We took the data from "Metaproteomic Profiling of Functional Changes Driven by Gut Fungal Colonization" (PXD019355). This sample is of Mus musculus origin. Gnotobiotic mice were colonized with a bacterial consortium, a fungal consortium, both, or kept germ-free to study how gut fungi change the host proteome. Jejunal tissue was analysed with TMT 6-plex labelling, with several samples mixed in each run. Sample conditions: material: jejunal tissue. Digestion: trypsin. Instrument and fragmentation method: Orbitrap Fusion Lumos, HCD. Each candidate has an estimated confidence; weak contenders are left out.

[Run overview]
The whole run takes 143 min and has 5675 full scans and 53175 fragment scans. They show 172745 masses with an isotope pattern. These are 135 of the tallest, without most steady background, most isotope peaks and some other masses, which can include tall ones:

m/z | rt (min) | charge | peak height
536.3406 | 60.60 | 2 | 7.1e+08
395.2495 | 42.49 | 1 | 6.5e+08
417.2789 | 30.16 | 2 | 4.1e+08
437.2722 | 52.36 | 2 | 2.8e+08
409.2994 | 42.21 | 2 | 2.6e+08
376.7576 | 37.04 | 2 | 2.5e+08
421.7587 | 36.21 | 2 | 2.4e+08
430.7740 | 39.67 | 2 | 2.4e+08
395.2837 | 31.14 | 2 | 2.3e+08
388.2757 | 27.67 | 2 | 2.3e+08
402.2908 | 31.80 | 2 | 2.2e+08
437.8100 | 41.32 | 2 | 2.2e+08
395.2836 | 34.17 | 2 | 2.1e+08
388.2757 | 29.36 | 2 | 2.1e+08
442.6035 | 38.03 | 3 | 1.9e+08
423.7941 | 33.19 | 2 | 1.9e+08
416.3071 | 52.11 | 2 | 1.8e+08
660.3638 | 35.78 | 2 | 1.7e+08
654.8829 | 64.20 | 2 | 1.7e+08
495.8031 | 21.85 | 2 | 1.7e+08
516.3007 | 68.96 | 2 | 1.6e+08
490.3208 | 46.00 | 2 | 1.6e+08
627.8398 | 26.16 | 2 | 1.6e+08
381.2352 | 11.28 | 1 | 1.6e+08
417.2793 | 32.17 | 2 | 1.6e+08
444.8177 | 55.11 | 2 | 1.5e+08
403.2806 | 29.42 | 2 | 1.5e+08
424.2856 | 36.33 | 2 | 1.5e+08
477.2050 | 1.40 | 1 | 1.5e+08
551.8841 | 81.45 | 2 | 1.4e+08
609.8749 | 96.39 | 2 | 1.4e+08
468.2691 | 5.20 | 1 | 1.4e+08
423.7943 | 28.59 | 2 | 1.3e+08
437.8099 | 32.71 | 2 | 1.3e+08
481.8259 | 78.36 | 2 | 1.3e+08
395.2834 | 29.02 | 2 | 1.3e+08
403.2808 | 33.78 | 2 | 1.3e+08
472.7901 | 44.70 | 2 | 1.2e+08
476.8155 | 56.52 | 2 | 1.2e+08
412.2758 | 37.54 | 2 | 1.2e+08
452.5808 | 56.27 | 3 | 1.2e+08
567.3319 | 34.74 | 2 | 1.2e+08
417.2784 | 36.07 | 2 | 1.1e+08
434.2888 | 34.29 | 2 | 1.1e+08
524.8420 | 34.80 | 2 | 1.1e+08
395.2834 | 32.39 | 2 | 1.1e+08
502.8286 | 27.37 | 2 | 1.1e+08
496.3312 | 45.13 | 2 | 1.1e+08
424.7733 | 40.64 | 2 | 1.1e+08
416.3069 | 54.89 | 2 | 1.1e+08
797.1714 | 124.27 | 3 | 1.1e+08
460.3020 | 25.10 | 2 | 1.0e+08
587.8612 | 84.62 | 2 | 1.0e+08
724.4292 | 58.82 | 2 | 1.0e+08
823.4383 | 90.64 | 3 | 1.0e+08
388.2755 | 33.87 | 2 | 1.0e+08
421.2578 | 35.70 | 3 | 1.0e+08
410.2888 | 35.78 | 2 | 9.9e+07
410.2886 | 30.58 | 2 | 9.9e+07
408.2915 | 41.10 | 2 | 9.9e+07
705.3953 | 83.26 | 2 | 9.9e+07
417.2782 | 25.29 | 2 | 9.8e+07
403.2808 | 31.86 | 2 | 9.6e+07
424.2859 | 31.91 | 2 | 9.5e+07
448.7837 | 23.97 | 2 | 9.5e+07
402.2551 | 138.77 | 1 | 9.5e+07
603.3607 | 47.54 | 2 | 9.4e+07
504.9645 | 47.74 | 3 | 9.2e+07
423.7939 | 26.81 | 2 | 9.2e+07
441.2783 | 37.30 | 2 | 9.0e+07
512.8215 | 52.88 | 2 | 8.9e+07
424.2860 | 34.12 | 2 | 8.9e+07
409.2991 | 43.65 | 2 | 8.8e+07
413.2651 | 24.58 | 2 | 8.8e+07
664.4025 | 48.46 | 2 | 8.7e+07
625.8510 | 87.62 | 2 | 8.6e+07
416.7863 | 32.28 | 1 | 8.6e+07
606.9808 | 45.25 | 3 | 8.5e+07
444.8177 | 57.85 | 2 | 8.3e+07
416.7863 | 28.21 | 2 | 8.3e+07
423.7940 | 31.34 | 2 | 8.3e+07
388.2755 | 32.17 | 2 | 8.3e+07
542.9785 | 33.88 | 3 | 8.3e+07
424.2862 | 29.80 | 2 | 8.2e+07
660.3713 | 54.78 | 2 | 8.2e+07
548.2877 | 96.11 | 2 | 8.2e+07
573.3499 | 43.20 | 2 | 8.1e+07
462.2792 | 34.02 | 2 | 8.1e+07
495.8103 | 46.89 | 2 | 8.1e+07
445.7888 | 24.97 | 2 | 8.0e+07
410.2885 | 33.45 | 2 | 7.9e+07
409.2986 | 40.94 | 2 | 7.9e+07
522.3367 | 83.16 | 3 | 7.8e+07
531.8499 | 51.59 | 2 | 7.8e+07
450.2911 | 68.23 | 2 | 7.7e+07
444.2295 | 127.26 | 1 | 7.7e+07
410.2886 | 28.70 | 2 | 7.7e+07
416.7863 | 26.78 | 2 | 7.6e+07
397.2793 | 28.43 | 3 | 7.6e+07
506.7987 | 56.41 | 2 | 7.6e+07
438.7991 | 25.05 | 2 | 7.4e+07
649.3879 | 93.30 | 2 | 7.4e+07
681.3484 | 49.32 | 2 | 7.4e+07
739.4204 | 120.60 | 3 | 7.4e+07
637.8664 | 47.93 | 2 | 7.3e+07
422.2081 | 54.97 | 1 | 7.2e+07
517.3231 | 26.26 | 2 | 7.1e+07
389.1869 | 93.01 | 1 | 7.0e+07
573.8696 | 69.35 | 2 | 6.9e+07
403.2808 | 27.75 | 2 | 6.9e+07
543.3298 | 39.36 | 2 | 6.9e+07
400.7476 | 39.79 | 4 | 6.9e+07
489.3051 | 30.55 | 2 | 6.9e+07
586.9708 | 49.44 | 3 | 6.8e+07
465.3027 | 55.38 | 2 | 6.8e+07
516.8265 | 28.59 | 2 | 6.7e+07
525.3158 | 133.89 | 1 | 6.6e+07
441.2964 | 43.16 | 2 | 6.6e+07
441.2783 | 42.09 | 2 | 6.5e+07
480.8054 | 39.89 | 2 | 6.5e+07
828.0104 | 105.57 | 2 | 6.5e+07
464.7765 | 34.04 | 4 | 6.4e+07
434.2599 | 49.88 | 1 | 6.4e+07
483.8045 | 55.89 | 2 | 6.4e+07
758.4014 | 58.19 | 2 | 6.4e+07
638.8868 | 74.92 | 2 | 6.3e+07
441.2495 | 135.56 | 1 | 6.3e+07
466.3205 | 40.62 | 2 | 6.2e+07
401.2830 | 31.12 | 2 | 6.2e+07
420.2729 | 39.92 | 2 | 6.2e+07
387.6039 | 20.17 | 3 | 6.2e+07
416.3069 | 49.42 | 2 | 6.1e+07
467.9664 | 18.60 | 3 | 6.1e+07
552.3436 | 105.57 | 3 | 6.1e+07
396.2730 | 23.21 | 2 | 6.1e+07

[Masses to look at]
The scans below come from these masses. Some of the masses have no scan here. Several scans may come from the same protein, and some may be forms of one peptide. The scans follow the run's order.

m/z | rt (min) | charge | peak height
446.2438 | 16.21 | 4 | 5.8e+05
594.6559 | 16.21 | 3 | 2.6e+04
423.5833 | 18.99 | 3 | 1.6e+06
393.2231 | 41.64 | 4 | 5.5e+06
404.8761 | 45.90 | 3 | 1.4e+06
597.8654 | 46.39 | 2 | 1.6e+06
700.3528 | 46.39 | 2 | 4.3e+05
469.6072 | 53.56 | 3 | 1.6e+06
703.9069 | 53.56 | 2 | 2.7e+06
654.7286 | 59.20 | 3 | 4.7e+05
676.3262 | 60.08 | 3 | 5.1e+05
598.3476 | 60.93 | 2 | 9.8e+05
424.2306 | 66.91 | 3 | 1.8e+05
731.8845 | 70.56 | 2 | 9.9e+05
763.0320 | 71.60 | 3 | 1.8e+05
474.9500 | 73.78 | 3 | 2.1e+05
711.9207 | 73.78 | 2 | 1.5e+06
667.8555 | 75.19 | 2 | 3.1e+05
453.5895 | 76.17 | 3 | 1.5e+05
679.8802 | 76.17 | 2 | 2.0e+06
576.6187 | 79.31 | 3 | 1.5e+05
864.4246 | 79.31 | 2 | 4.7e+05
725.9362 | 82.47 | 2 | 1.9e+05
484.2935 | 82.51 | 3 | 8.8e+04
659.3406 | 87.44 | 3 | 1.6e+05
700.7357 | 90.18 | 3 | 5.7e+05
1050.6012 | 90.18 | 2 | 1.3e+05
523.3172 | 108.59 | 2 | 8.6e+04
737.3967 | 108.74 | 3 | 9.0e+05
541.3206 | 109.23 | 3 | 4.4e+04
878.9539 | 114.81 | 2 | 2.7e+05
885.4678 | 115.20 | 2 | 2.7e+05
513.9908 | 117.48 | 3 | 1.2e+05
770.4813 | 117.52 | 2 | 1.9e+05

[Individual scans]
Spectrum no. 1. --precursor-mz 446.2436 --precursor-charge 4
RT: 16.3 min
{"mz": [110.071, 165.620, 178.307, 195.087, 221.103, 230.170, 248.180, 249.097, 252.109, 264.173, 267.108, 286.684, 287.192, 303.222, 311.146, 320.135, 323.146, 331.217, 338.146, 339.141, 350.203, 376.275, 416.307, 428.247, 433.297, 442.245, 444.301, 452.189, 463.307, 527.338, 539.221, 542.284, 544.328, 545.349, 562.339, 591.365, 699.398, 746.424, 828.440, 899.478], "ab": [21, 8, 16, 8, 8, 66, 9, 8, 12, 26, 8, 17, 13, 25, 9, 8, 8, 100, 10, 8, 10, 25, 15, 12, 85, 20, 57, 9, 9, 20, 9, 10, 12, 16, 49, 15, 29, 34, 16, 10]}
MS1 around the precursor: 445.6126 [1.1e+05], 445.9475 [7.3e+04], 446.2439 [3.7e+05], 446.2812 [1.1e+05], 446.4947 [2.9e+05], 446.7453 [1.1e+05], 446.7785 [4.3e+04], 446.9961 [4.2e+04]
Candidate: (tmt)-TLTSGGHAEHEGK(tmt)
Match probability: 0.99
Matched peaks:
* 376.28 = y1 +K(tmt)
* 433.30 = y2 +G
* 562.34 = y3 +E
* 699.40 = y4 +H
* 350.20 = y4++
* 828.44 = y5 +E
* 899.48 = y6 +A
* 331.22 = b1 +(tmt)-T
* 444.30 = b2 +L
* 545.35 = b3 +T
* 746.42 = b6 +SGG
* 442.25 = b7++ +H
* 542.28 = b9++ +AE
* 544.33 = y3-H2O
* 527.34 = b3-H2O
* 303.22 = a1
* 416.31 = a2
* 195.09 = int. GH
* 249.10 = int. EH-H2O
* 252.11 = int. GGH
* 267.11 = int. EH
* 320.14 = int. HAE-H2O
* 323.15 = int. GGHA
* 338.15 = int. HAE
* 339.14 = int. SGGH
* 110.07 = imm(H)
* 230.17 = cleaved tag

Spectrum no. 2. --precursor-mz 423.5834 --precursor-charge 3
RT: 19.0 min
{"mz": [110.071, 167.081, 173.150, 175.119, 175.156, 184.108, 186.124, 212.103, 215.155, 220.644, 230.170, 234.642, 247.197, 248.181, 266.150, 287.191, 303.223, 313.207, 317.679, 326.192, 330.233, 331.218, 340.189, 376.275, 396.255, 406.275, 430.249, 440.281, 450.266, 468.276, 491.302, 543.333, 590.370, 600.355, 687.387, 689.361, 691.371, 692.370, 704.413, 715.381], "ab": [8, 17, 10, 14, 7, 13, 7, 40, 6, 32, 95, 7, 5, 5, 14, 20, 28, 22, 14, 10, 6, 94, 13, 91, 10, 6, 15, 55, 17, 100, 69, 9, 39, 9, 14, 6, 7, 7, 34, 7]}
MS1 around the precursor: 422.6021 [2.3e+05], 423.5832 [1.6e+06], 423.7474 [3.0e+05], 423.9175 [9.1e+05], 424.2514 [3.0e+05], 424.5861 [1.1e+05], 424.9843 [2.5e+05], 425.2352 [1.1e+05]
Candidate: (tmt)-THPNVDK(tmt)
Match probability: 0.99
Matched peaks:
* 376.28 = y1 +K(tmt)
* 491.30 = y2 +D
* 590.37 = y3 +V
* 704.41 = y4 +N
* 331.22 = b1 +(tmt)-T
* 468.28 = b2 +H
* 234.64 = b2++
* 340.19 = b4++ +PN
* 687.39 = y4-NH3
* 450.27 = b2-H2O
* 303.22 = a1
* 440.28 = a2
* 184.11 = int. PN-CO
* 212.10 = int. PN
* 110.07 = imm(H)
* 230.17 = cleaved tag

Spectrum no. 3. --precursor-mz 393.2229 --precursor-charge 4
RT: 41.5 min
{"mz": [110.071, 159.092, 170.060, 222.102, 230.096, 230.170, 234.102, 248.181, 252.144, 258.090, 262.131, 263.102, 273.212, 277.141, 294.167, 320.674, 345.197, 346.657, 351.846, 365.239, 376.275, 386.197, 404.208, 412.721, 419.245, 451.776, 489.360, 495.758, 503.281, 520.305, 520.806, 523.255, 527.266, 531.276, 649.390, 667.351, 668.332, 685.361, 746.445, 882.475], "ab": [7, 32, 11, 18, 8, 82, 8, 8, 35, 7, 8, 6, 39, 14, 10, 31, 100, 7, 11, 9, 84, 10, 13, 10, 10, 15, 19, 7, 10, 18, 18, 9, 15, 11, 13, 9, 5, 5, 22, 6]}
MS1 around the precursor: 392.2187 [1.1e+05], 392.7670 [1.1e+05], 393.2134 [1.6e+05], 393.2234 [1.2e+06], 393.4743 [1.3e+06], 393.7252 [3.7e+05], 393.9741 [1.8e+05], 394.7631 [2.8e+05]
Candidate: (tmt)-DWHRPC(cam)LK(tmt)
Match probability: 0.99
Matched peaks:
* 376.28 = y1 +K(tmt)
* 489.36 = y2 +L
* 649.39 = y3 +C(cam)
* 746.45 = y4 +P
* 451.78 = y5++ +R
* 520.31 = y6++ +H
* 345.20 = b1 +(tmt)-D
* 531.28 = b2 +W
* 668.33 = b3 +H
* 412.72 = b4++ +R
* 404.21 = b4-NH3++
* 503.28 = a2
* 230.10 = int. PC(cam)-CO
* 258.09 = int. PC(cam)
* 294.17 = int. HR
* 110.07 = imm(H)
* 159.09 = imm(W)
* 230.17 = cleaved tag
* 520.81 = y6++ isotope

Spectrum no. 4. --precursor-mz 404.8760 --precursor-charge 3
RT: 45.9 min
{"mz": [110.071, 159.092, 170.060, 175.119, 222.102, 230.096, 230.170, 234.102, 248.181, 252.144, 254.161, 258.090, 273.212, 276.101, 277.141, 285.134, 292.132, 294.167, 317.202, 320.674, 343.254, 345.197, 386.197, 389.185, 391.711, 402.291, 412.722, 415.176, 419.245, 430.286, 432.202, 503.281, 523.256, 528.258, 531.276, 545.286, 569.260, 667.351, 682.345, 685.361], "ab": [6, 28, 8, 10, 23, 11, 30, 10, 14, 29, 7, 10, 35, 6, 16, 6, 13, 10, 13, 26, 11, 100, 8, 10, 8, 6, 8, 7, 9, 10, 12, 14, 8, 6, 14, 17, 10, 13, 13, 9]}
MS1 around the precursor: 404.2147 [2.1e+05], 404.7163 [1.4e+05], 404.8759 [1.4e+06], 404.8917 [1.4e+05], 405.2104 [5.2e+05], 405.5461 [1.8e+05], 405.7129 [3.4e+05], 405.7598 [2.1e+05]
Against scan 3, this peptide measures about 357.26 Da lighter. Recurring here: scan 3's b1, b2 and b4++. Moved by the same mass: that scan's y3 to 292.13 (y2 here), y4 to 389.19 (y3 here).
Candidate: (tmt)-DWHRPC(cam)L
Match probability: 0.98
Matched peaks:
* 292.13 = y2 +C(cam)L
* 389.19 = y3 +P
* 545.29 = y4 +R
* 682.35 = y5 +H
* 345.20 = b1 +(tmt)-D
* 531.28 = b2 +W
* 412.72 = b4++ +HR
* 528.26 = y4-NH3
* 317.20 = a1
* 503.28 = a2
* 230.10 = int. PC(cam)-CO
* 254.16 = int. RP
* 258.09 = int. PC(cam)
* 294.17 = int. HR
* 110.07 = imm(H)
* 159.09 = imm(W)
* 230.17 = cleaved tag

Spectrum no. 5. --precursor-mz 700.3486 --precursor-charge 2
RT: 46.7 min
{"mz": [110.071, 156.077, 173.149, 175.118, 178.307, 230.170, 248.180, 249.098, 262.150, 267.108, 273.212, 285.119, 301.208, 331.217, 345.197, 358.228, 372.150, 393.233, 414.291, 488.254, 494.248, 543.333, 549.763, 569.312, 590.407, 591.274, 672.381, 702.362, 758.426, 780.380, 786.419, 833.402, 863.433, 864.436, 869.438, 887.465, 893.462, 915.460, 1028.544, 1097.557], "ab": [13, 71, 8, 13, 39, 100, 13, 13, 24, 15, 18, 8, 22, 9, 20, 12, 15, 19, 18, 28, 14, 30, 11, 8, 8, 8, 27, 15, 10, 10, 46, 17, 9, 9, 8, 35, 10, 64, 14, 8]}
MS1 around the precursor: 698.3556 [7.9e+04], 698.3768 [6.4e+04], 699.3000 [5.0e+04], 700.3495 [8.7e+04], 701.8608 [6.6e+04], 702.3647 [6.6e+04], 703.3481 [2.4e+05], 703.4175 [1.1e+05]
Candidate: (tmt)-ALEENEISEH
Match probability: 0.99
Matched peaks:
* 156.08 = y1 +H
* 285.12 = y2 +E
* 372.15 = y3 +S
* 301.21 = b1 +(tmt)-A
* 414.29 = b2 +L
* 543.33 = b3 +E
* 672.38 = b4 +E
* 786.42 = b5 +N
* 915.46 = b6 +E
* 1028.54 = b7 +I
* 267.11 = y2-H2O
* 1097.56 = b8-H2O
* 273.21 = a1
* 758.43 = a5
* 887.47 = a6
* 110.07 = imm(H)
* 230.17 = cleaved tag

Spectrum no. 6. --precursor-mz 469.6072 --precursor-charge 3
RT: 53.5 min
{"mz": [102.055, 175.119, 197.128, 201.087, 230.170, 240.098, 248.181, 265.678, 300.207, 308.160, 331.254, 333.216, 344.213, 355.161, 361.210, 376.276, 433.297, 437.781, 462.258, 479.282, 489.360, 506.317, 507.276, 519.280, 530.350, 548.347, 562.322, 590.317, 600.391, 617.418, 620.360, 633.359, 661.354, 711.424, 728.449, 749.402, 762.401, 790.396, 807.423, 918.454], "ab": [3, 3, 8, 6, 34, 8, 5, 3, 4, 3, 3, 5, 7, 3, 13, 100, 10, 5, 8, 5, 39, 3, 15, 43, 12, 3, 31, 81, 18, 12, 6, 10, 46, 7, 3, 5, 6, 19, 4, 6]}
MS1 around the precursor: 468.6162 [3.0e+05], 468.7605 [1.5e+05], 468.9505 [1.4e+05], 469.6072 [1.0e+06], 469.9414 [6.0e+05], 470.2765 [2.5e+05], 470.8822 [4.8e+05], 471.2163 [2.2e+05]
Candidate: (tmt)-MTGAAEQIK(tmt)
Match probability: 0.99
Matched peaks:
* 376.28 = y1 +K(tmt)
* 489.36 = y2 +I
* 617.42 = y3 +Q
* 361.21 = b1 +(tmt)-M
* 462.26 = b2 +T
* 519.28 = b3 +G
* 590.32 = b4 +A
* 661.35 = b5 +A
* 790.40 = b6 +E
* 918.45 = b7 +Q
* 600.39 = y3-NH3
* 728.45 = y4-H2O
* 333.22 = a1
* 562.32 = a4
* 633.36 = a5
* 762.40 = a6
* 201.09 = int. AE
* 102.06 = imm(E)
* 230.17 = cleaved tag

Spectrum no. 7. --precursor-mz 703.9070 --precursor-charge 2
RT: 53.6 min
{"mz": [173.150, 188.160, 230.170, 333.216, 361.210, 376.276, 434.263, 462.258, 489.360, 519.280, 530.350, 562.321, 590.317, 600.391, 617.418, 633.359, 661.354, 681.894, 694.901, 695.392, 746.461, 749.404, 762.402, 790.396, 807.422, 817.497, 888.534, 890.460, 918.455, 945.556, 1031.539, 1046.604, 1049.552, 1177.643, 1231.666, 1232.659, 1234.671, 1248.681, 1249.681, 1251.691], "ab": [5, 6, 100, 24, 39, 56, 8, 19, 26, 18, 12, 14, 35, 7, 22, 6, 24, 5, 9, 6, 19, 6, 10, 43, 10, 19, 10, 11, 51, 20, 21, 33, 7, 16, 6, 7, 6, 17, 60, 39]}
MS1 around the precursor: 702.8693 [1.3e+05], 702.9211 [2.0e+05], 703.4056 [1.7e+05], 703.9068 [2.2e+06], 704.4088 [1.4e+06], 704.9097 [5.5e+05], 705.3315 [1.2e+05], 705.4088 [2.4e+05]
The same neutral mass as scan 6, at another charge and at about the same time. Shared peaks include scan 6's b3, b4, b5, b6, b7, y1, y2 and y3.
Candidate: (tmt)-MTGAAEQIK(tmt)
Match probability: 0.99
Matched peaks:
* 376.28 = y1 +K(tmt)
* 489.36 = y2 +I
* 617.42 = y3 +Q
* 746.46 = y4 +E
* 817.50 = y5 +A
* 888.53 = y6 +A
* 945.56 = y7 +G
* 1046.60 = y8 +T
* 361.21 = b1 +(tmt)-M
* 462.26 = b2 +T
* 519.28 = b3 +G
* 590.32 = b4 +A
* 661.35 = b5 +A
* 790.40 = b6 +E
* 918.46 = b7 +Q
* 1031.54 = b8 +I
* 600.39 = y3-NH3
* 333.22 = a1
* 434.26 = a2
* 562.32 = a4
* 633.36 = a5
* 762.40 = a6
* 890.46 = a7
* 694.90 = precursor-H2O++
* 695.39 = precursor-NH3++
* 230.17 = cleaved tag

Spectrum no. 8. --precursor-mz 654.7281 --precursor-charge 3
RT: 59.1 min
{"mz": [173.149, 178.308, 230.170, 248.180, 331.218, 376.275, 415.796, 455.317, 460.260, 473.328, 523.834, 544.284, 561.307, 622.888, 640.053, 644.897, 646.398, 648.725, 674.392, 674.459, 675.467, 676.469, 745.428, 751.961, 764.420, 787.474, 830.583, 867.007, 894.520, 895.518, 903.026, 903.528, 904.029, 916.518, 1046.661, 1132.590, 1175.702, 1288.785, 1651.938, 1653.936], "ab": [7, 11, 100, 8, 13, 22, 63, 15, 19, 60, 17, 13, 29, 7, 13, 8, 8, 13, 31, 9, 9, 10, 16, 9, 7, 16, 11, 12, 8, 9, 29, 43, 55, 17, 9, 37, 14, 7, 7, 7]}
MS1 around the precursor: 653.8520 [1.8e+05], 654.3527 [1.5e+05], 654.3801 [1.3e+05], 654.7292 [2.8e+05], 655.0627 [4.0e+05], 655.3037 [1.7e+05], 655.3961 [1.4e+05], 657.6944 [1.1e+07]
Candidate: (tmt)-TETIIETDK(tmt)PK(tmt)
Match probability: 0.99
Matched peaks:
* 376.28 = y1 +K(tmt)
* 473.33 = y2 +P
* 830.58 = y3 +K(tmt)
* 415.80 = y3++
* 1046.66 = y5 +TD
* 523.83 = y5++
* 1175.70 = y6 +E
* 1288.79 = y7 +I
* 644.90 = y7++
* 751.96 = y9++ +TI
* 331.22 = b1 +(tmt)-T
* 460.26 = b2 +E
* 561.31 = b3 +T
* 674.39 = b4 +I
* 787.47 = b5 +I
* 916.52 = b6 +E
* 1132.59 = b8 +TD
* 745.43 = b9++ +K(tmt)
* 455.32 = y2-H2O
* 646.40 = a4
* 648.73 = precursor-H2O+++
* 230.17 = cleaved tag

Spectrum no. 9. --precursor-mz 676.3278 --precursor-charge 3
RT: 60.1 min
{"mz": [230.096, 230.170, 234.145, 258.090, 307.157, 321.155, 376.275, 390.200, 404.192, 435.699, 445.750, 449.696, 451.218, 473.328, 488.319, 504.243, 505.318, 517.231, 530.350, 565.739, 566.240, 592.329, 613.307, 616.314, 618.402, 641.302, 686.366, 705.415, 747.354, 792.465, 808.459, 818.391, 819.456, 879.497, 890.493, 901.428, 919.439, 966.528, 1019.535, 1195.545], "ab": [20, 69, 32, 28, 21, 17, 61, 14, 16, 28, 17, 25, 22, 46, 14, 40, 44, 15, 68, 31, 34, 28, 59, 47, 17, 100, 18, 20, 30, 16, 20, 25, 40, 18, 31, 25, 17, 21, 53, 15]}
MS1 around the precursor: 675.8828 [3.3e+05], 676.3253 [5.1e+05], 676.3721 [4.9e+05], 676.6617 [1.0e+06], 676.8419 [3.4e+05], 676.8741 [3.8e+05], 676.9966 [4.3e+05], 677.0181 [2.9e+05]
Candidate: (tmt)-C(cam)NHPC(cam)YSAMFGPK(tmt)
Match probability: 0.99
Matched peaks:
* 376.28 = y1 +K(tmt)
* 473.33 = y2 +P
* 530.35 = y3 +G
* 808.46 = y5 +MF
* 879.50 = y6 +A
* 966.53 = y7 +S
* 390.20 = b1 +(tmt)-C(cam)
* 504.24 = b2 +N
* 641.30 = b3 +H
* 321.16 = b3++
* 449.70 = b5++ +PC(cam)
* 565.74 = b7-H2O++
* 613.31 = a3
* 230.10 = int. PC(cam)-CO
* 258.09 = int. PC(cam)
* 230.17 = cleaved tag
* 566.24 = b7-H2O++ isotope

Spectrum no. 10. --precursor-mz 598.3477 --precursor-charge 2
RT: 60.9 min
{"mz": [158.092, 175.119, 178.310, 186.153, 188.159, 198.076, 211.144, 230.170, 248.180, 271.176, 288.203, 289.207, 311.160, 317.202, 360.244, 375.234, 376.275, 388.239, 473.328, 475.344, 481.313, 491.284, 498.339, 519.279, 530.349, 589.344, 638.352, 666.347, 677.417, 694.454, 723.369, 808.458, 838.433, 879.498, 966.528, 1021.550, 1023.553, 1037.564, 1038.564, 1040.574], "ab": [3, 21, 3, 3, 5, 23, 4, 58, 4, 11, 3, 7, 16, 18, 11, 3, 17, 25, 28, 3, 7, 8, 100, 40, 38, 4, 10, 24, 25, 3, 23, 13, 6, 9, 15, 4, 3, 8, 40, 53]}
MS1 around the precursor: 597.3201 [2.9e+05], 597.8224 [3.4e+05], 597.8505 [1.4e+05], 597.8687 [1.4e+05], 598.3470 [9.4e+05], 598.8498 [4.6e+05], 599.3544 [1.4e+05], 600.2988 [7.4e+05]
Compared with scan 9, this peptide measures about 831.28 Da lighter. The peaks in common include scan 9's y1, y2, y3, y5 and y6.
Candidate: (tmt)-SAMFGPK(tmt)
Match probability: 0.99
Matched peaks:
* 376.28 = y1 +K(tmt)
* 473.33 = y2 +P
* 530.35 = y3 +G
* 677.42 = y4 +F
* 808.46 = y5 +M
* 879.50 = y6 +A
* 317.20 = b1 +(tmt)-S
* 388.24 = b2 +A
* 519.28 = b3 +M
* 666.35 = b4 +F
* 723.37 = b5 +G
* 289.21 = a1
* 360.24 = a2
* 491.28 = a3
* 638.35 = a4
* 589.34 = precursor-H2O++
* 230.17 = cleaved tag

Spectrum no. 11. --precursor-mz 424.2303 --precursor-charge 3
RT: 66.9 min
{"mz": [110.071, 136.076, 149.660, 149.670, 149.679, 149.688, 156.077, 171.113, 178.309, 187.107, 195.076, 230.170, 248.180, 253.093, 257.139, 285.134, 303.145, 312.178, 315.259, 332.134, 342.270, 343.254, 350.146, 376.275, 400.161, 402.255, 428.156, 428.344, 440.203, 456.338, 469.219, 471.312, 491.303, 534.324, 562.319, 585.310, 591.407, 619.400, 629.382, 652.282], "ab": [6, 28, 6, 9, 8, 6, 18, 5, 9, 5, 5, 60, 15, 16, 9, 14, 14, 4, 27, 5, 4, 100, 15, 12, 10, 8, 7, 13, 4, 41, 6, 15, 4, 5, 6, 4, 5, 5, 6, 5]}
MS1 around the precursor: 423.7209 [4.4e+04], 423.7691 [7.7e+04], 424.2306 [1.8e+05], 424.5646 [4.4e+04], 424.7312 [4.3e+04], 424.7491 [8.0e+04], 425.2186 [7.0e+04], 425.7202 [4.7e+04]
Candidate: (tmt)-LLYPDHFH
Match probability: 0.99
Matched peaks:
* 156.08 = y1 +H
* 303.15 = y2 +F
* 440.20 = y3 +H
* 652.28 = y5 +PD
* 343.25 = b1 +(tmt)-L
* 456.34 = b2 +L
* 619.40 = b3 +Y
* 285.13 = y2-H2O
* 315.26 = a1
* 428.34 = a2
* 591.41 = a3
* 253.09 = int. DH
* 350.15 = int. PDH
* 400.16 = int. DHF
* 110.07 = imm(H)
* 136.08 = imm(Y)
* 230.17 = cleaved tag

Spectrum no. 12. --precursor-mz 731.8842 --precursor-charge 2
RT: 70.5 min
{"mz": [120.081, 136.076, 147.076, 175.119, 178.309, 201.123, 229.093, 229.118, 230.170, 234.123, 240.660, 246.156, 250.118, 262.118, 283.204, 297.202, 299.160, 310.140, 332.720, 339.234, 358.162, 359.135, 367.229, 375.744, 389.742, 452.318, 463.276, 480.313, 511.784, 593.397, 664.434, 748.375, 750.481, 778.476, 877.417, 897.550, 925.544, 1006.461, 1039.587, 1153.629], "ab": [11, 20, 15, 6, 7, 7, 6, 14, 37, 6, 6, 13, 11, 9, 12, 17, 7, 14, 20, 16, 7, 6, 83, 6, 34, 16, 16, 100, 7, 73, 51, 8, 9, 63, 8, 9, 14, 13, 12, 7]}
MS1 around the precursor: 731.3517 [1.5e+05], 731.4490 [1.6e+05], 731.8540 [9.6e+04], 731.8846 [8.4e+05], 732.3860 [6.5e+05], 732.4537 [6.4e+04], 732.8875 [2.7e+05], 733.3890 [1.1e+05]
Candidate: (tmt)-HILANFNNYQ
Match probability: 0.99
Matched peaks:
* 147.08 = y1 +Q
* 310.14 = y2 +Y
* 367.23 = b1 +(tmt)-H
* 480.31 = b2 +I
* 593.40 = b3 +L
* 664.43 = b4 +A
* 778.48 = b5 +N
* 389.74 = b5++
* 925.54 = b6 +F
* 463.28 = b6++
* 1039.59 = b7 +N
* 1153.63 = b8 +N
* 511.78 = b7-NH3++
* 339.23 = a1
* 452.32 = a2
* 750.48 = a5
* 897.55 = a6
* 229.09 = int. NN
* 234.12 = int. NF-CO
* 262.12 = int. NF
* 120.08 = imm(F)
* 136.08 = imm(Y)
* 230.17 = cleaved tag

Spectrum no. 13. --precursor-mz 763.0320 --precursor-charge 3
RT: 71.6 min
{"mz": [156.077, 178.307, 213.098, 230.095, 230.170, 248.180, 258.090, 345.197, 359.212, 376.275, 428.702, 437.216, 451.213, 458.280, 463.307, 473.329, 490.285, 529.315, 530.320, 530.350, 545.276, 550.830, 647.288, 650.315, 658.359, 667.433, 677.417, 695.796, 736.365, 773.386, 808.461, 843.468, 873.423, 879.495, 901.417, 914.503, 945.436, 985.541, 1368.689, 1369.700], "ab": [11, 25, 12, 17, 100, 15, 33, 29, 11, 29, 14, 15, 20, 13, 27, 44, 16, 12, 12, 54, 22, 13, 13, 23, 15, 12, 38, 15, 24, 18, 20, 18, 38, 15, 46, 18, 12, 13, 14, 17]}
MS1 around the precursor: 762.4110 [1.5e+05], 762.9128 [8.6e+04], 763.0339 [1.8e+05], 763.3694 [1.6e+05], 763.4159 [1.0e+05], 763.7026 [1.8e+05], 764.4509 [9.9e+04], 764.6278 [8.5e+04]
Against scan 9, the neutral mass is about 260.11 Da heavier. Shared peaks include that scan's y1, y2, y3, y5 and y6. Shifted by that mass, divided by the ion's charge: scan 9's b1 to 650.32 (b3 here), b3 to 901.42 (b5 here), b3++ to 451.21 (b5++ here).
Candidate: (tmt)-PYC(cam)NHPC(cam)YSAMFGPK(tmt)
Match probability: 0.99
Matched peaks:
* 376.28 = y1 +K(tmt)
* 473.33 = y2 +P
* 530.35 = y3 +G
* 677.42 = y4 +F
* 808.46 = y5 +M
* 879.50 = y6 +A
* 490.29 = b2 +(tmt)-PY
* 650.32 = b3 +C(cam)
* 901.42 = b5 +NH
* 451.21 = b5++
* 695.80 = b9-H2O++
* 873.42 = a5
* 230.17 = cleaved tag

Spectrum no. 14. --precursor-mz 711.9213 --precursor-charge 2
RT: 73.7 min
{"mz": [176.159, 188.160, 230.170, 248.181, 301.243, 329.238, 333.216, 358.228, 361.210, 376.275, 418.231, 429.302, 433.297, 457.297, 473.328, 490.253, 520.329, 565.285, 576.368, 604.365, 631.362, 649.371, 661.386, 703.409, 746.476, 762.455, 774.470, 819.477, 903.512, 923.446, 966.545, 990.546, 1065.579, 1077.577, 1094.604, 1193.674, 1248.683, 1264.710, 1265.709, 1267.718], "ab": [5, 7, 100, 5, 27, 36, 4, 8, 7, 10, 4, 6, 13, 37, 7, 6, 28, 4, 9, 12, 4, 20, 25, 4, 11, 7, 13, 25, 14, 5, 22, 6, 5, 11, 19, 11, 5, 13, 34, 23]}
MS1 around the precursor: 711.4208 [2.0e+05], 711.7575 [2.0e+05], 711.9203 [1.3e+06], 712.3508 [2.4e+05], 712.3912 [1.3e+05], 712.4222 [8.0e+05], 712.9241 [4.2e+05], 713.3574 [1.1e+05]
Candidate: (tmt)-VQFGIESGK(tmt)
Match probability: 0.99
Matched peaks:
* 376.28 = y1 +K(tmt)
* 433.30 = y2 +G
* 520.33 = y3 +S
* 649.37 = y4 +E
* 762.46 = y5 +I
* 819.48 = y6 +G
* 966.55 = y7 +F
* 1094.60 = y8 +Q
* 329.24 = b1 +(tmt)-V
* 457.30 = b2 +Q
* 604.37 = b3 +F
* 661.39 = b4 +G
* 774.47 = b5 +I
* 903.51 = b6 +E
* 990.55 = b7 +S
* 631.36 = y4-H2O
* 1077.58 = y8-NH3
* 301.24 = a1
* 429.30 = a2
* 576.37 = a3
* 746.48 = a5
* 703.41 = precursor-NH3++
* 230.17 = cleaved tag

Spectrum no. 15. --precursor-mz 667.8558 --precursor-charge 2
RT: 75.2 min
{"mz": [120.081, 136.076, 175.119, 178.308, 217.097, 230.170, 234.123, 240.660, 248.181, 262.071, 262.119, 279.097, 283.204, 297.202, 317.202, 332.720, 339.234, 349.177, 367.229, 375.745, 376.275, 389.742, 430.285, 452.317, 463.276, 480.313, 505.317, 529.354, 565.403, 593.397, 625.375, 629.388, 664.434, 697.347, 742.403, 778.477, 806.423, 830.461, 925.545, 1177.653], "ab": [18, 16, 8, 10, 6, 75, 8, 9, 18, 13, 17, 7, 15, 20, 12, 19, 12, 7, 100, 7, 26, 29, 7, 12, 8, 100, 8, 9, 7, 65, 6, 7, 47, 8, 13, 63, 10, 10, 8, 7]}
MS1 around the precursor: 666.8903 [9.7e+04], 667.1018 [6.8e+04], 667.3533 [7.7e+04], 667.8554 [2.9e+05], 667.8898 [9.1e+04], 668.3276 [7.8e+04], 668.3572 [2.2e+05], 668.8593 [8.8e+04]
Against scan 12, the neutral mass is about 128.06 Da lighter. Recurring here: scan 12's b1, b2, b3, b4, b5, b5++, b6 and b6++.
Candidate: (tmt)-HILANFNNY
Match probability: 0.95
Matched peaks:
* 367.23 = b1 +(tmt)-H
* 480.31 = b2 +I
* 593.40 = b3 +L
* 664.43 = b4 +A
* 332.72 = b4++
* 778.48 = b5 +N
* 389.74 = b5++
* 925.55 = b6 +F
* 463.28 = b6++
* 279.10 = y2-NH3
* 339.23 = a1
* 452.32 = a2
* 565.40 = a3
* 234.12 = int. NF-CO
* 262.12 = int. NF
* 120.08 = imm(F)
* 136.08 = imm(Y)
* 230.17 = cleaved tag

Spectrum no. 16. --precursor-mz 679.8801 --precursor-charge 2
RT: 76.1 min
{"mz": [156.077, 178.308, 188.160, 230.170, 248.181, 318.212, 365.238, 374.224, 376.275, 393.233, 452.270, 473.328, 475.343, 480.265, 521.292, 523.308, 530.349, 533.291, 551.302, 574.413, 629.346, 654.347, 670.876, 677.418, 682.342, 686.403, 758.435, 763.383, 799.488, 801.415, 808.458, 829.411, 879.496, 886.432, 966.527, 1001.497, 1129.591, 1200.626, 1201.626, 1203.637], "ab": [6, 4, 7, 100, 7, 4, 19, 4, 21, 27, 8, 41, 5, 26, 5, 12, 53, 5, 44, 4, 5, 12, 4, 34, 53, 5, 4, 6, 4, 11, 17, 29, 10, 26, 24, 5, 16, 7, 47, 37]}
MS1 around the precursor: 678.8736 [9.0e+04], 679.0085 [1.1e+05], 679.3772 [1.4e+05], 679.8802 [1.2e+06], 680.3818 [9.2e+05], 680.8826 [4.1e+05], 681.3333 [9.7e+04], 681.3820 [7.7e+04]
Against scan 10, the neutral mass is about 163.06 Da heavier. Recurring here: scan 10's y1, y2, y3, y4, y5 and y6. Shifted by that mass: that scan's b1 to 480.27 (b2 here), b2 to 551.30 (b3 here), b3 to 682.34 (b4 here), b4 to 829.41 (b5 here), b5 to 886.43 (b6 here).
Candidate: (tmt)-YSAMFGPK(tmt)
Match probability: 0.99
Matched peaks:
* 376.28 = y1 +K(tmt)
* 473.33 = y2 +P
* 530.35 = y3 +G
* 677.42 = y4 +F
* 808.46 = y5 +M
* 879.50 = y6 +A
* 966.53 = y7 +S
* 393.23 = b1 +(tmt)-Y
* 480.27 = b2 +S
* 551.30 = b3 +A
* 682.34 = b4 +M
* 829.41 = b5 +F
* 886.43 = b6 +G
* 533.29 = b3-H2O
* 365.24 = a1
* 452.27 = a2
* 523.31 = a3
* 654.35 = a4
* 801.42 = a5
* 670.88 = precursor-H2O++
* 230.17 = cleaved tag

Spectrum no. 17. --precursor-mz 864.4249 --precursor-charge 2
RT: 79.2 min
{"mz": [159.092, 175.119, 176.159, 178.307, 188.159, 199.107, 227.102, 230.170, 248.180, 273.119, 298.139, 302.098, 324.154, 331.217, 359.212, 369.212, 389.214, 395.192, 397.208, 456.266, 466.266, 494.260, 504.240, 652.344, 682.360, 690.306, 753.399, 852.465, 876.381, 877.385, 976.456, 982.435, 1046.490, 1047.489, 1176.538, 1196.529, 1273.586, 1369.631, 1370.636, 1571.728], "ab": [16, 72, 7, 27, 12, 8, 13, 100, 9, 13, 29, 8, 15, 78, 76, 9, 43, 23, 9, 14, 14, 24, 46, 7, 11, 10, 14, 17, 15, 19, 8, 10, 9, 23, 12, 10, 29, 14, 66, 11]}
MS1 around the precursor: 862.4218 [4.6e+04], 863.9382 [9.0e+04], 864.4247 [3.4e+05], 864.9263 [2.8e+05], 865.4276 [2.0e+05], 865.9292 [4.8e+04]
Candidate: (tmt)-EPPEAVWADDVDR
Match probability: 0.99
Matched peaks:
* 175.12 = y1 +R
* 389.21 = y3 +VD
* 504.24 = y4 +D
* 690.31 = y6 +AD
* 876.38 = y7 +W
* 1046.49 = y9 +AV
* 1369.63 = y12 +PPE
* 359.21 = b1 +(tmt)-E
* 456.27 = b2 +P
* 682.36 = b4 +PE
* 753.40 = b5 +A
* 852.47 = b6 +V
* 273.12 = y2-NH3
* 331.22 = a1
* 199.11 = int. PE-CO
* 227.10 = int. PE
* 298.14 = int. PEA
* 302.10 = int. ADD
* 324.15 = int. PPE
* 395.19 = int. PPEA
* 397.21 = int. PEAV
* 494.26 = int. PPEAV
* 159.09 = imm(W)
* 230.17 = cleaved tag

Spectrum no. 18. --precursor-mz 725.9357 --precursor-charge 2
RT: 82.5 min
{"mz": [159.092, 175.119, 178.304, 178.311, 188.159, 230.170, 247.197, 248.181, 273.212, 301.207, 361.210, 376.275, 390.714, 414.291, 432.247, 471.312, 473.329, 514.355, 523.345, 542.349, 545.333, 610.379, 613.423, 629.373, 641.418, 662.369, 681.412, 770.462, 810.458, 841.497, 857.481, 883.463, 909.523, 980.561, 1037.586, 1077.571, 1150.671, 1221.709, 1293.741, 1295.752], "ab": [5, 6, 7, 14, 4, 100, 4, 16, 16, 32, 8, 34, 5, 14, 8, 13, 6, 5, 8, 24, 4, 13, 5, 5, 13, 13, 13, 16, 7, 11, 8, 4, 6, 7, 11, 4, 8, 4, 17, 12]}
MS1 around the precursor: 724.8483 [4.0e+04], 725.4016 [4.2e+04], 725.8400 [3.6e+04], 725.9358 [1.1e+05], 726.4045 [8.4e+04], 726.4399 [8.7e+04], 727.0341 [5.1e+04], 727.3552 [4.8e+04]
Candidate: (tmt)-AIGAVEASFK(tmt)
Match probability: 0.99
Matched peaks:
* 376.28 = y1 +K(tmt)
* 523.35 = y2 +F
* 610.38 = y3 +S
* 681.41 = y4 +A
* 810.46 = y5 +E
* 909.52 = y6 +V
* 980.56 = y7 +A
* 1037.59 = y8 +G
* 1150.67 = y9 +I
* 301.21 = b1 +(tmt)-A
* 414.29 = b2 +I
* 471.31 = b3 +G
* 542.35 = b4 +A
* 641.42 = b5 +V
* 770.46 = b6 +E
* 841.50 = b7 +A
* 273.21 = a1
* 514.36 = a4
* 613.42 = a5
* 230.17 = cleaved tag

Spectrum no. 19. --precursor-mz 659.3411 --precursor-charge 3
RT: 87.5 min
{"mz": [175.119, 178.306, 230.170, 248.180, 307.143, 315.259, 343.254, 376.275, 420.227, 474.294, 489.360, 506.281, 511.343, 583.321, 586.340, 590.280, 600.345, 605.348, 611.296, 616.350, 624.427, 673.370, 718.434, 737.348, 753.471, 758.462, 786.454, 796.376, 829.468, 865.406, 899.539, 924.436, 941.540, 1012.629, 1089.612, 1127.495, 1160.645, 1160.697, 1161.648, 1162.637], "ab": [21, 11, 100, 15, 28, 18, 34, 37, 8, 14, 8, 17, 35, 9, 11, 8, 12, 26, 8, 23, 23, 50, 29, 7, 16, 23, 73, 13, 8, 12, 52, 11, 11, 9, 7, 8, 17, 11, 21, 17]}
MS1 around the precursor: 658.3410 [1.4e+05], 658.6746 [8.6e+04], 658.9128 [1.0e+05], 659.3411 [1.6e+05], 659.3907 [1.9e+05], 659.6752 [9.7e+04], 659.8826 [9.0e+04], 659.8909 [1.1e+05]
Candidate: (tmt)-LPAIEPSDQGQYLC(cam)R
Match probability: 0.99
Matched peaks:
* 175.12 = y1 +R
* 611.30 = y4 +YLC(cam)
* 796.38 = y6 +GQ
* 924.44 = y7 +Q
* 343.25 = b1 +(tmt)-L
* 511.34 = b3 +PA
* 624.43 = b4 +I
* 753.47 = b5 +E
* 1162.64 = b9-H2O
* 315.26 = a1
* 230.17 = cleaved tag

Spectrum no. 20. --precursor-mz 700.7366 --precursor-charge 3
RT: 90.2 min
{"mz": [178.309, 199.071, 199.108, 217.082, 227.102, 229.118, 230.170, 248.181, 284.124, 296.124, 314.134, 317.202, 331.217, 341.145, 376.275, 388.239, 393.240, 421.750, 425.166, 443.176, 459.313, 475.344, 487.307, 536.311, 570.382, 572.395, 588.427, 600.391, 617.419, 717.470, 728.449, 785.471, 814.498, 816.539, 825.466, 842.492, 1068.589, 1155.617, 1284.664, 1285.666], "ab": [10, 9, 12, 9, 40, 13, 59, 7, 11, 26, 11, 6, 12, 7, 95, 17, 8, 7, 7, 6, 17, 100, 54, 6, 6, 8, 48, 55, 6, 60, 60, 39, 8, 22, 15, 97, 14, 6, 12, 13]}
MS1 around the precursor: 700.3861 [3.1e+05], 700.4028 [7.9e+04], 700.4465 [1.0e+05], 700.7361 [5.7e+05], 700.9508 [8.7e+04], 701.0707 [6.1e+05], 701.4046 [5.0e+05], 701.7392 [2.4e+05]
Candidate: (tmt)-TGVLQGGPESEVEIVK(tmt)
Match probability: 0.99
Matched peaks:
* 376.28 = y1 +K(tmt)
* 475.34 = y2 +V
* 588.43 = y3 +I
* 717.47 = y4 +E
* 816.54 = y5 +V
* 331.22 = b1 +(tmt)-T
* 388.24 = b2 +G
* 487.31 = b3 +V
* 600.39 = b4 +L
* 728.45 = b5 +Q
* 785.47 = b6 +G
* 842.49 = b7 +G
* 1068.59 = b9 +PE
* 1155.62 = b10 +S
* 1284.66 = b11 +E
* 825.47 = b7-NH3
* 459.31 = a3
* 572.40 = a4
* 814.50 = a7
* 199.07 = int. ES-H2O
* 199.11 = int. PE-CO
* 217.08 = int. ES
* 227.10 = int. PE
* 229.12 = int. EV
* 284.12 = int. GPE
* 296.12 = int. PES-H2O
* 314.13 = int. PES
* 341.15 = int. GGPE
* 443.18 = int. PESE
* 230.17 = cleaved tag
* 1285.67 = b11 isotope

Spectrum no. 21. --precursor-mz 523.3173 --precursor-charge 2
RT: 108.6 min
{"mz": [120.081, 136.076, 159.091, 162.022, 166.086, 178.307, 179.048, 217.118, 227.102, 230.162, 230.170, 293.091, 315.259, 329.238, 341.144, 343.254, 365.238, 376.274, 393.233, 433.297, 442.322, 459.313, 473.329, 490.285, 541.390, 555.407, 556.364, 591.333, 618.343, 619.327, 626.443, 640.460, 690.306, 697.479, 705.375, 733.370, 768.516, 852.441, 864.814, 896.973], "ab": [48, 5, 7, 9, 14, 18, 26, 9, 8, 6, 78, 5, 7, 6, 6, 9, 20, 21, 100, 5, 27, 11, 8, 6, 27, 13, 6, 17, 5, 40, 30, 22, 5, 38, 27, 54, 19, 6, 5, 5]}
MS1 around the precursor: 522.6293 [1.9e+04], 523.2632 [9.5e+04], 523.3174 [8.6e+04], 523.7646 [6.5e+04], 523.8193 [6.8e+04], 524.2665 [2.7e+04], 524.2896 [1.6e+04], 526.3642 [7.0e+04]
Candidate: (tmt)-VLLAAAVC(cam)
Match probability: 0.99
Matched peaks:
* 179.05 = y1 +C(cam)
* 329.24 = b1 +(tmt)-V
* 442.32 = b2 +L
* 555.41 = b3 +L
* 626.44 = b4 +A
* 697.48 = b5 +A
* 768.52 = b6 +A
* 230.17 = cleaved tag

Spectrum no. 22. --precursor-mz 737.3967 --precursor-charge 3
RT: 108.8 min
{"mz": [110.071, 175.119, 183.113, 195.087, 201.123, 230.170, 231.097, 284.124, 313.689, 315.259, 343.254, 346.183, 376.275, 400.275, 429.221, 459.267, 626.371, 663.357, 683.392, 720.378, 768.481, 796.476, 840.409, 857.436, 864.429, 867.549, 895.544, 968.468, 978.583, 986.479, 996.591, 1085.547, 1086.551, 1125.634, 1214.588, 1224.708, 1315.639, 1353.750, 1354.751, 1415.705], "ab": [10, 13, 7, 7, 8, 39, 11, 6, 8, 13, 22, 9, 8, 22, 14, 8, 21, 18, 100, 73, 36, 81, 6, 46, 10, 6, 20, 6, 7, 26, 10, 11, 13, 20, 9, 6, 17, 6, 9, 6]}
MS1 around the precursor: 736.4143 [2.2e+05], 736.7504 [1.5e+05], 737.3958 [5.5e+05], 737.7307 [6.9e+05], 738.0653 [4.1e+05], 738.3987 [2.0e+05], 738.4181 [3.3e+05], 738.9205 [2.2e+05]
Candidate: (tmt)-IGPEGLVTEVEHGGFLGNR
Match probability: 0.99
Matched peaks:
* 175.12 = y1 +R
* 346.18 = y3 +GN
* 459.27 = y4 +L
* 663.36 = y6 +GF
* 720.38 = y7 +G
* 857.44 = y8 +H
* 429.22 = y8++
* 986.48 = y9 +E
* 1085.55 = y10 +V
* 1214.59 = y11 +E
* 1315.64 = y12 +T
* 343.25 = b1 +(tmt)-I
* 400.28 = b2 +G
* 626.37 = b4 +PE
* 683.39 = b5 +G
* 796.48 = b6 +L
* 895.54 = b7 +V
* 996.59 = b8 +T
* 1125.63 = b9 +E
* 1224.71 = b10 +V
* 1353.75 = b11 +E
* 840.41 = y8-NH3
* 968.47 = y9-H2O
* 978.58 = b8-H2O
* 315.26 = a1
* 768.48 = a6
* 867.55 = a7
* 183.11 = int. VT-H2O
* 195.09 = int. HG
* 201.12 = int. VT
* 231.10 = int. TE
* 284.12 = int. GPE
* 110.07 = imm(H)
* 230.17 = cleaved tag
* 1086.55 = y10 isotope
* 1354.75 = b11 isotope

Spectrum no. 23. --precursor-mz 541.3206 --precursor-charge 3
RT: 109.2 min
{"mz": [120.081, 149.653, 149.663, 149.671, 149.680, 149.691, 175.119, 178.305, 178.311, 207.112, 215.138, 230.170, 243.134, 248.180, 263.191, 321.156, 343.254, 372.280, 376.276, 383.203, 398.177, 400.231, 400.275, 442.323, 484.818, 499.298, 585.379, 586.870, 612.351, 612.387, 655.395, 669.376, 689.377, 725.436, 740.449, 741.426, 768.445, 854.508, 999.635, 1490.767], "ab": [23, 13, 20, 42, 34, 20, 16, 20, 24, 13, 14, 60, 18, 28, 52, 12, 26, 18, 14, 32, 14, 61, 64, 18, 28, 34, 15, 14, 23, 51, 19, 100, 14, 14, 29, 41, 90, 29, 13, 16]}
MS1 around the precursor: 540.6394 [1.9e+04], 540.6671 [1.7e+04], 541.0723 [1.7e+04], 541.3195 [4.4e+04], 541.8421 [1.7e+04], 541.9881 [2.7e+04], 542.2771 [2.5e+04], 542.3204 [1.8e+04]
Candidate: (tmt)-GIPDGVLELVPQR
Match probability: 0.98
Matched peaks:
* 175.12 = y1 +R
* 400.23 = y3 +PQ
* 499.30 = y4 +V
* 612.39 = y5 +L
* 741.43 = y6 +E
* 854.51 = y7 +L
* 400.28 = b2 +(tmt)-GI
* 612.35 = b4 +PD
* 669.38 = b5 +G
* 768.45 = b6 +V
* 383.20 = y3-NH3
* 372.28 = a2
* 740.45 = a6
* 215.14 = int. LE-CO
* 243.13 = int. LE
* 230.17 = cleaved tag

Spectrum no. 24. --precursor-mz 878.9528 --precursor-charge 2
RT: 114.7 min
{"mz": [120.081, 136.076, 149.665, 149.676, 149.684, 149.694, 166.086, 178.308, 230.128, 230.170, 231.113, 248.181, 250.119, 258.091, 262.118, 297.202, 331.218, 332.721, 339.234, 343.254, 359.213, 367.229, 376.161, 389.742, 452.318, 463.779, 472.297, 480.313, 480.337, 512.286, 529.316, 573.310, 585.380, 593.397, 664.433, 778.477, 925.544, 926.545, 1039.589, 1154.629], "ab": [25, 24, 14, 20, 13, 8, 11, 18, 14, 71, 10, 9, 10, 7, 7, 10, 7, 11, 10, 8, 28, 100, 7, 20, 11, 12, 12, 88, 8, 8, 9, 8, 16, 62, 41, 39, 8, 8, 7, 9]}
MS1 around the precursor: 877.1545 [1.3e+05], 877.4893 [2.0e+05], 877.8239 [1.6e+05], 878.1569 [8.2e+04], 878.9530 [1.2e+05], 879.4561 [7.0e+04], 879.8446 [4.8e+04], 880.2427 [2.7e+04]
Relative to scan 12, this peptide measures about 294.14 Da heavier. Shared peaks include that scan's b1, b2, b3, b4, b5, b6 and b7.
Candidate: (tmt)-HILANFNNYQFF
Match probability: 0.99
Matched peaks:
* 166.09 = y1 +F
* 367.23 = b1 +(tmt)-H
* 480.31 = b2 +I
* 593.40 = b3 +L
* 664.43 = b4 +A
* 778.48 = b5 +N
* 925.54 = b6 +F
* 1039.59 = b7 +N
* 339.23 = a1
* 452.32 = a2
* 262.12 = int. NF
* 376.16 = int. NFN
* 120.08 = imm(F)
* 136.08 = imm(Y)
* 230.17 = cleaved tag
* 926.55 = b6 isotope

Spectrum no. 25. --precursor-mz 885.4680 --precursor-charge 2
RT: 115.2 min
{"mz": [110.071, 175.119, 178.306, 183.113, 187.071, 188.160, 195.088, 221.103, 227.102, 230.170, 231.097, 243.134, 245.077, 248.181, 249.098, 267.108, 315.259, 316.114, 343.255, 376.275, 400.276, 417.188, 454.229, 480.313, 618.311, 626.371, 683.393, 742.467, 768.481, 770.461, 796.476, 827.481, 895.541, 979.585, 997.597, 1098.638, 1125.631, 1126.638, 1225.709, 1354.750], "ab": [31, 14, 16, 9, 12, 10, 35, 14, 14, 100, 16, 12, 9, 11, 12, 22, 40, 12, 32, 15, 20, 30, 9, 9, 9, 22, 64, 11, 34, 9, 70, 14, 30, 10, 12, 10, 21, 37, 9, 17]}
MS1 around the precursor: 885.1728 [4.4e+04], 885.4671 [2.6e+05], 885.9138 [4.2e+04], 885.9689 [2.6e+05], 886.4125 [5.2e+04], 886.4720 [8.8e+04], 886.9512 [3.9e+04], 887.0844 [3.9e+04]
Relative to scan 22, the neutral mass is about 440.25 Da lighter. The peaks in common include scan 22's b1, b2, b4, b5, b6, b7 and b9. Shifted by that mass: that scan's y8 to 417.19 (y4 here).
Candidate: (tmt)-IGPEGLVTEVEHGGF
Match probability: 0.99
Matched peaks:
* 417.19 = y4
* 343.26 = b1 +(tmt)-I
* 400.28 = b2 +G
* 626.37 = b4 +PE
* 683.39 = b5 +G
* 796.48 = b6 +L
* 895.54 = b7 +V
* 1125.63 = b9 +TE
* 315.26 = a1
* 768.48 = a6
* 187.07 = int. EG
* 195.09 = int. HG
* 227.10 = int. PE
* 231.10 = int. TE
* 249.10 = int. EH-H2O
* 267.11 = int. EH
* 110.07 = imm(H)
* 230.17 = cleaved tag

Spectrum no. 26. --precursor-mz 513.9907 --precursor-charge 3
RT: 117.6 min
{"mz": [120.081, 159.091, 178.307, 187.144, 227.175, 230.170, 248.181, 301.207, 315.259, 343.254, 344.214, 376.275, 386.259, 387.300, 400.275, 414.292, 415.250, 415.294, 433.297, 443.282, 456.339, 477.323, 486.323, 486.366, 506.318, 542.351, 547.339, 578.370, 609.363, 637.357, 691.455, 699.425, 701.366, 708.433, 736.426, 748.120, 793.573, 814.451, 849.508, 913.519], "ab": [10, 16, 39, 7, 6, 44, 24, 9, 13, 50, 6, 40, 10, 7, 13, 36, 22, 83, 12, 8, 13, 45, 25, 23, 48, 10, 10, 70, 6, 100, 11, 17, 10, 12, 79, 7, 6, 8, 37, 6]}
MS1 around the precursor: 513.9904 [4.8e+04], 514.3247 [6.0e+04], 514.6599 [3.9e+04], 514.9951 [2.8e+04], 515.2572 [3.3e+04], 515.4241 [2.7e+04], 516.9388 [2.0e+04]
Candidate: (tmt)-LYMVLITTK(tmt)
Match probability: 0.99
Matched peaks:
* 376.28 = y1 +K(tmt)
* 477.32 = y2 +T
* 578.37 = y3 +T
* 691.46 = y4 +I
* 343.25 = b1 +(tmt)-L
* 506.32 = b2 +Y
* 637.36 = b3 +M
* 736.43 = b4 +V
* 849.51 = b5 +L
* 315.26 = a1
* 609.36 = a3
* 708.43 = a4
* 227.18 = int. LI
* 230.17 = cleaved tag

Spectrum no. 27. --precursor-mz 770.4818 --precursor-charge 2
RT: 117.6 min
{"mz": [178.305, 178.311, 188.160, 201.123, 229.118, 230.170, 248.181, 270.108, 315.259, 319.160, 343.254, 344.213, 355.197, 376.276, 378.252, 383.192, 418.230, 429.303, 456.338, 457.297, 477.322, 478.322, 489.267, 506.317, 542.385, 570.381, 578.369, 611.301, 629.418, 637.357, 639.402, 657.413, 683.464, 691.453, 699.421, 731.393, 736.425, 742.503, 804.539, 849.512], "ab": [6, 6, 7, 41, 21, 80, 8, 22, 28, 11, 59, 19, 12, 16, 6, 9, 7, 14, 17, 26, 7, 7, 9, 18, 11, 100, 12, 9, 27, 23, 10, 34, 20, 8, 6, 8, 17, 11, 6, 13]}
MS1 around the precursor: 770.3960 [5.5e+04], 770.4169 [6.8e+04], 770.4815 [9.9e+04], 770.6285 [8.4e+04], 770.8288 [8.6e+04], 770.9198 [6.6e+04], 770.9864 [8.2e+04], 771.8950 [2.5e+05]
The same neutral mass as scan 26, in a different charge state and at about the same time. The peaks in common include that scan's b2, b3, b4, b5, y1, y2, y3 and y4.
Candidate: (tmt)-LYMVLITTK(tmt)
Match probability: 0.99
Matched peaks:
* 376.28 = y1 +K(tmt)
* 477.32 = y2 +T
* 578.37 = y3 +T
* 691.45 = y4 +I
* 804.54 = y5 +L
* 343.25 = b1 +(tmt)-L
* 506.32 = b2 +Y
* 637.36 = b3 +M
* 736.43 = b4 +V
* 849.51 = b5 +L
* 315.26 = a1
* 478.32 = a2
* 230.17 = cleaved tag

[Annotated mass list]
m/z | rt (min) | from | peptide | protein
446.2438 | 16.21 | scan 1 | (tmt)-TLTSGGHAEHEGK(tmt) | Crip1
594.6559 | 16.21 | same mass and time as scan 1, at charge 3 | (tmt)-TLTSGGHAEHEGK(tmt) | Crip1
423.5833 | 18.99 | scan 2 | (tmt)-THPNVDK(tmt) | Arcn1
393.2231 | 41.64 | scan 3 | (tmt)-DWHRPC(cam)LK(tmt) | Crip1
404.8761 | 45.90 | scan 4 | (tmt)-DWHRPC(cam)L | Crip1 (or a close relative)
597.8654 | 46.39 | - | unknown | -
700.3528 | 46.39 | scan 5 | (tmt)-ALEENEISEH | Arcn1
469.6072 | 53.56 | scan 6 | (tmt)-MTGAAEQIK(tmt) | Tpt1
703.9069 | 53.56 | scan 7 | (tmt)-MTGAAEQIK(tmt) | Tpt1
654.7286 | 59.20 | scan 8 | (tmt)-TETIIETDK(tmt)PK(tmt) | Arcn1
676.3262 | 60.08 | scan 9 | (tmt)-C(cam)NHPC(cam)YSAMFGPK(tmt) | Crip1
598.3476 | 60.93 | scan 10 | (tmt)-SAMFGPK(tmt) | Crip1
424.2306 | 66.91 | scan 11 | (tmt)-LLYPDHFH | Ppp5c
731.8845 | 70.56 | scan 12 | (tmt)-HILANFNNYQ | Tpt1
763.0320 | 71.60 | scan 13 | (tmt)-PYC(cam)NHPC(cam)YSAMFGPK(tmt) | Crip1
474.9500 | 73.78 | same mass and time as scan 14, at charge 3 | (tmt)-VQFGIESGK(tmt) | Pklr
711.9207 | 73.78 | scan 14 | (tmt)-VQFGIESGK(tmt) | Pklr
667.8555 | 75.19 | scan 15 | (tmt)-HILANFNNY | Tpt1
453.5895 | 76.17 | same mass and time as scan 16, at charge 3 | (tmt)-YSAMFGPK(tmt) | Crip1
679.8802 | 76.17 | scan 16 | (tmt)-YSAMFGPK(tmt) | Crip1
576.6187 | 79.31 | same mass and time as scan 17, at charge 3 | (tmt)-EPPEAVWADDVDR | Pklr
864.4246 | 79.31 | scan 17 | (tmt)-EPPEAVWADDVDR | Pklr
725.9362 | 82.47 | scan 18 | (tmt)-AIGAVEASFK(tmt) | Pklr
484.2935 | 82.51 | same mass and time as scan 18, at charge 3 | (tmt)-AIGAVEASFK(tmt) | Pklr
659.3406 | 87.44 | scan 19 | (tmt)-LPAIEPSDQGQYLC(cam)R | Hspg2
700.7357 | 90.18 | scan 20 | (tmt)-TGVLQGGPESEVEIVK(tmt) | Pklr
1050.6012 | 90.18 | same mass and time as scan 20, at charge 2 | (tmt)-TGVLQGGPESEVEIVK(tmt) | Pklr
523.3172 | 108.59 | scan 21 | (tmt)-VLLAAAVC(cam) | Arcn1
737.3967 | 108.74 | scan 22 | (tmt)-IGPEGLVTEVEHGGFLGNR | Pklr
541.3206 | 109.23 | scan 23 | (tmt)-GIPDGVLELVPQR | Hspg2
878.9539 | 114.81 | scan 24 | (tmt)-HILANFNNYQFF | Tpt1
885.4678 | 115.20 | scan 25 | (tmt)-IGPEGLVTEVEHGGF | Pklr
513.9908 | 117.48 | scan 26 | (tmt)-LYMVLITTK(tmt) | Arcn1
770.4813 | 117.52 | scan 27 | (tmt)-LYMVLITTK(tmt) | Arcn1

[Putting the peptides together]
- Scans 1, 3, 4, 9, 10, 13 and 16: 7 peptides of Cysteine-rich protein 1 (Crip1, P63254). These scans cover residues 23-30 and 37-64 of its 77 residues. 1 of the peptides could also come from a close relative.
- Scans 2, 5, 8, 21, 26 and 27: 5 peptides of Coatomer subunit delta (Arcn1, Q5XJY5). These scans cover residues 2-9, 64-72, 96-105, 201-211 and 329-335 of its 511 residues.
- Scans 6, 7, 12, 15 and 24: 4 peptides of Translationally-controlled tumor protein (Tpt1, P63028). These scans cover residues 115-135 of its 172 residues.
- Scans 14, 17, 18, 20, 22 and 25: 6 peptides of Pyruvate kinase PKLR (Pklr, P53657). These scans cover residues 164-179, 231-249, 456-465, 519-531 and 533-541 of its 574 residues.
- Scans 19 and 23: 2 peptides of Basement membrane-specific heparan sulfate proteoglycan core protein (Hspg2, Q05793). These scans cover residues 490-502 and 1919-1933 of its 3707 residues.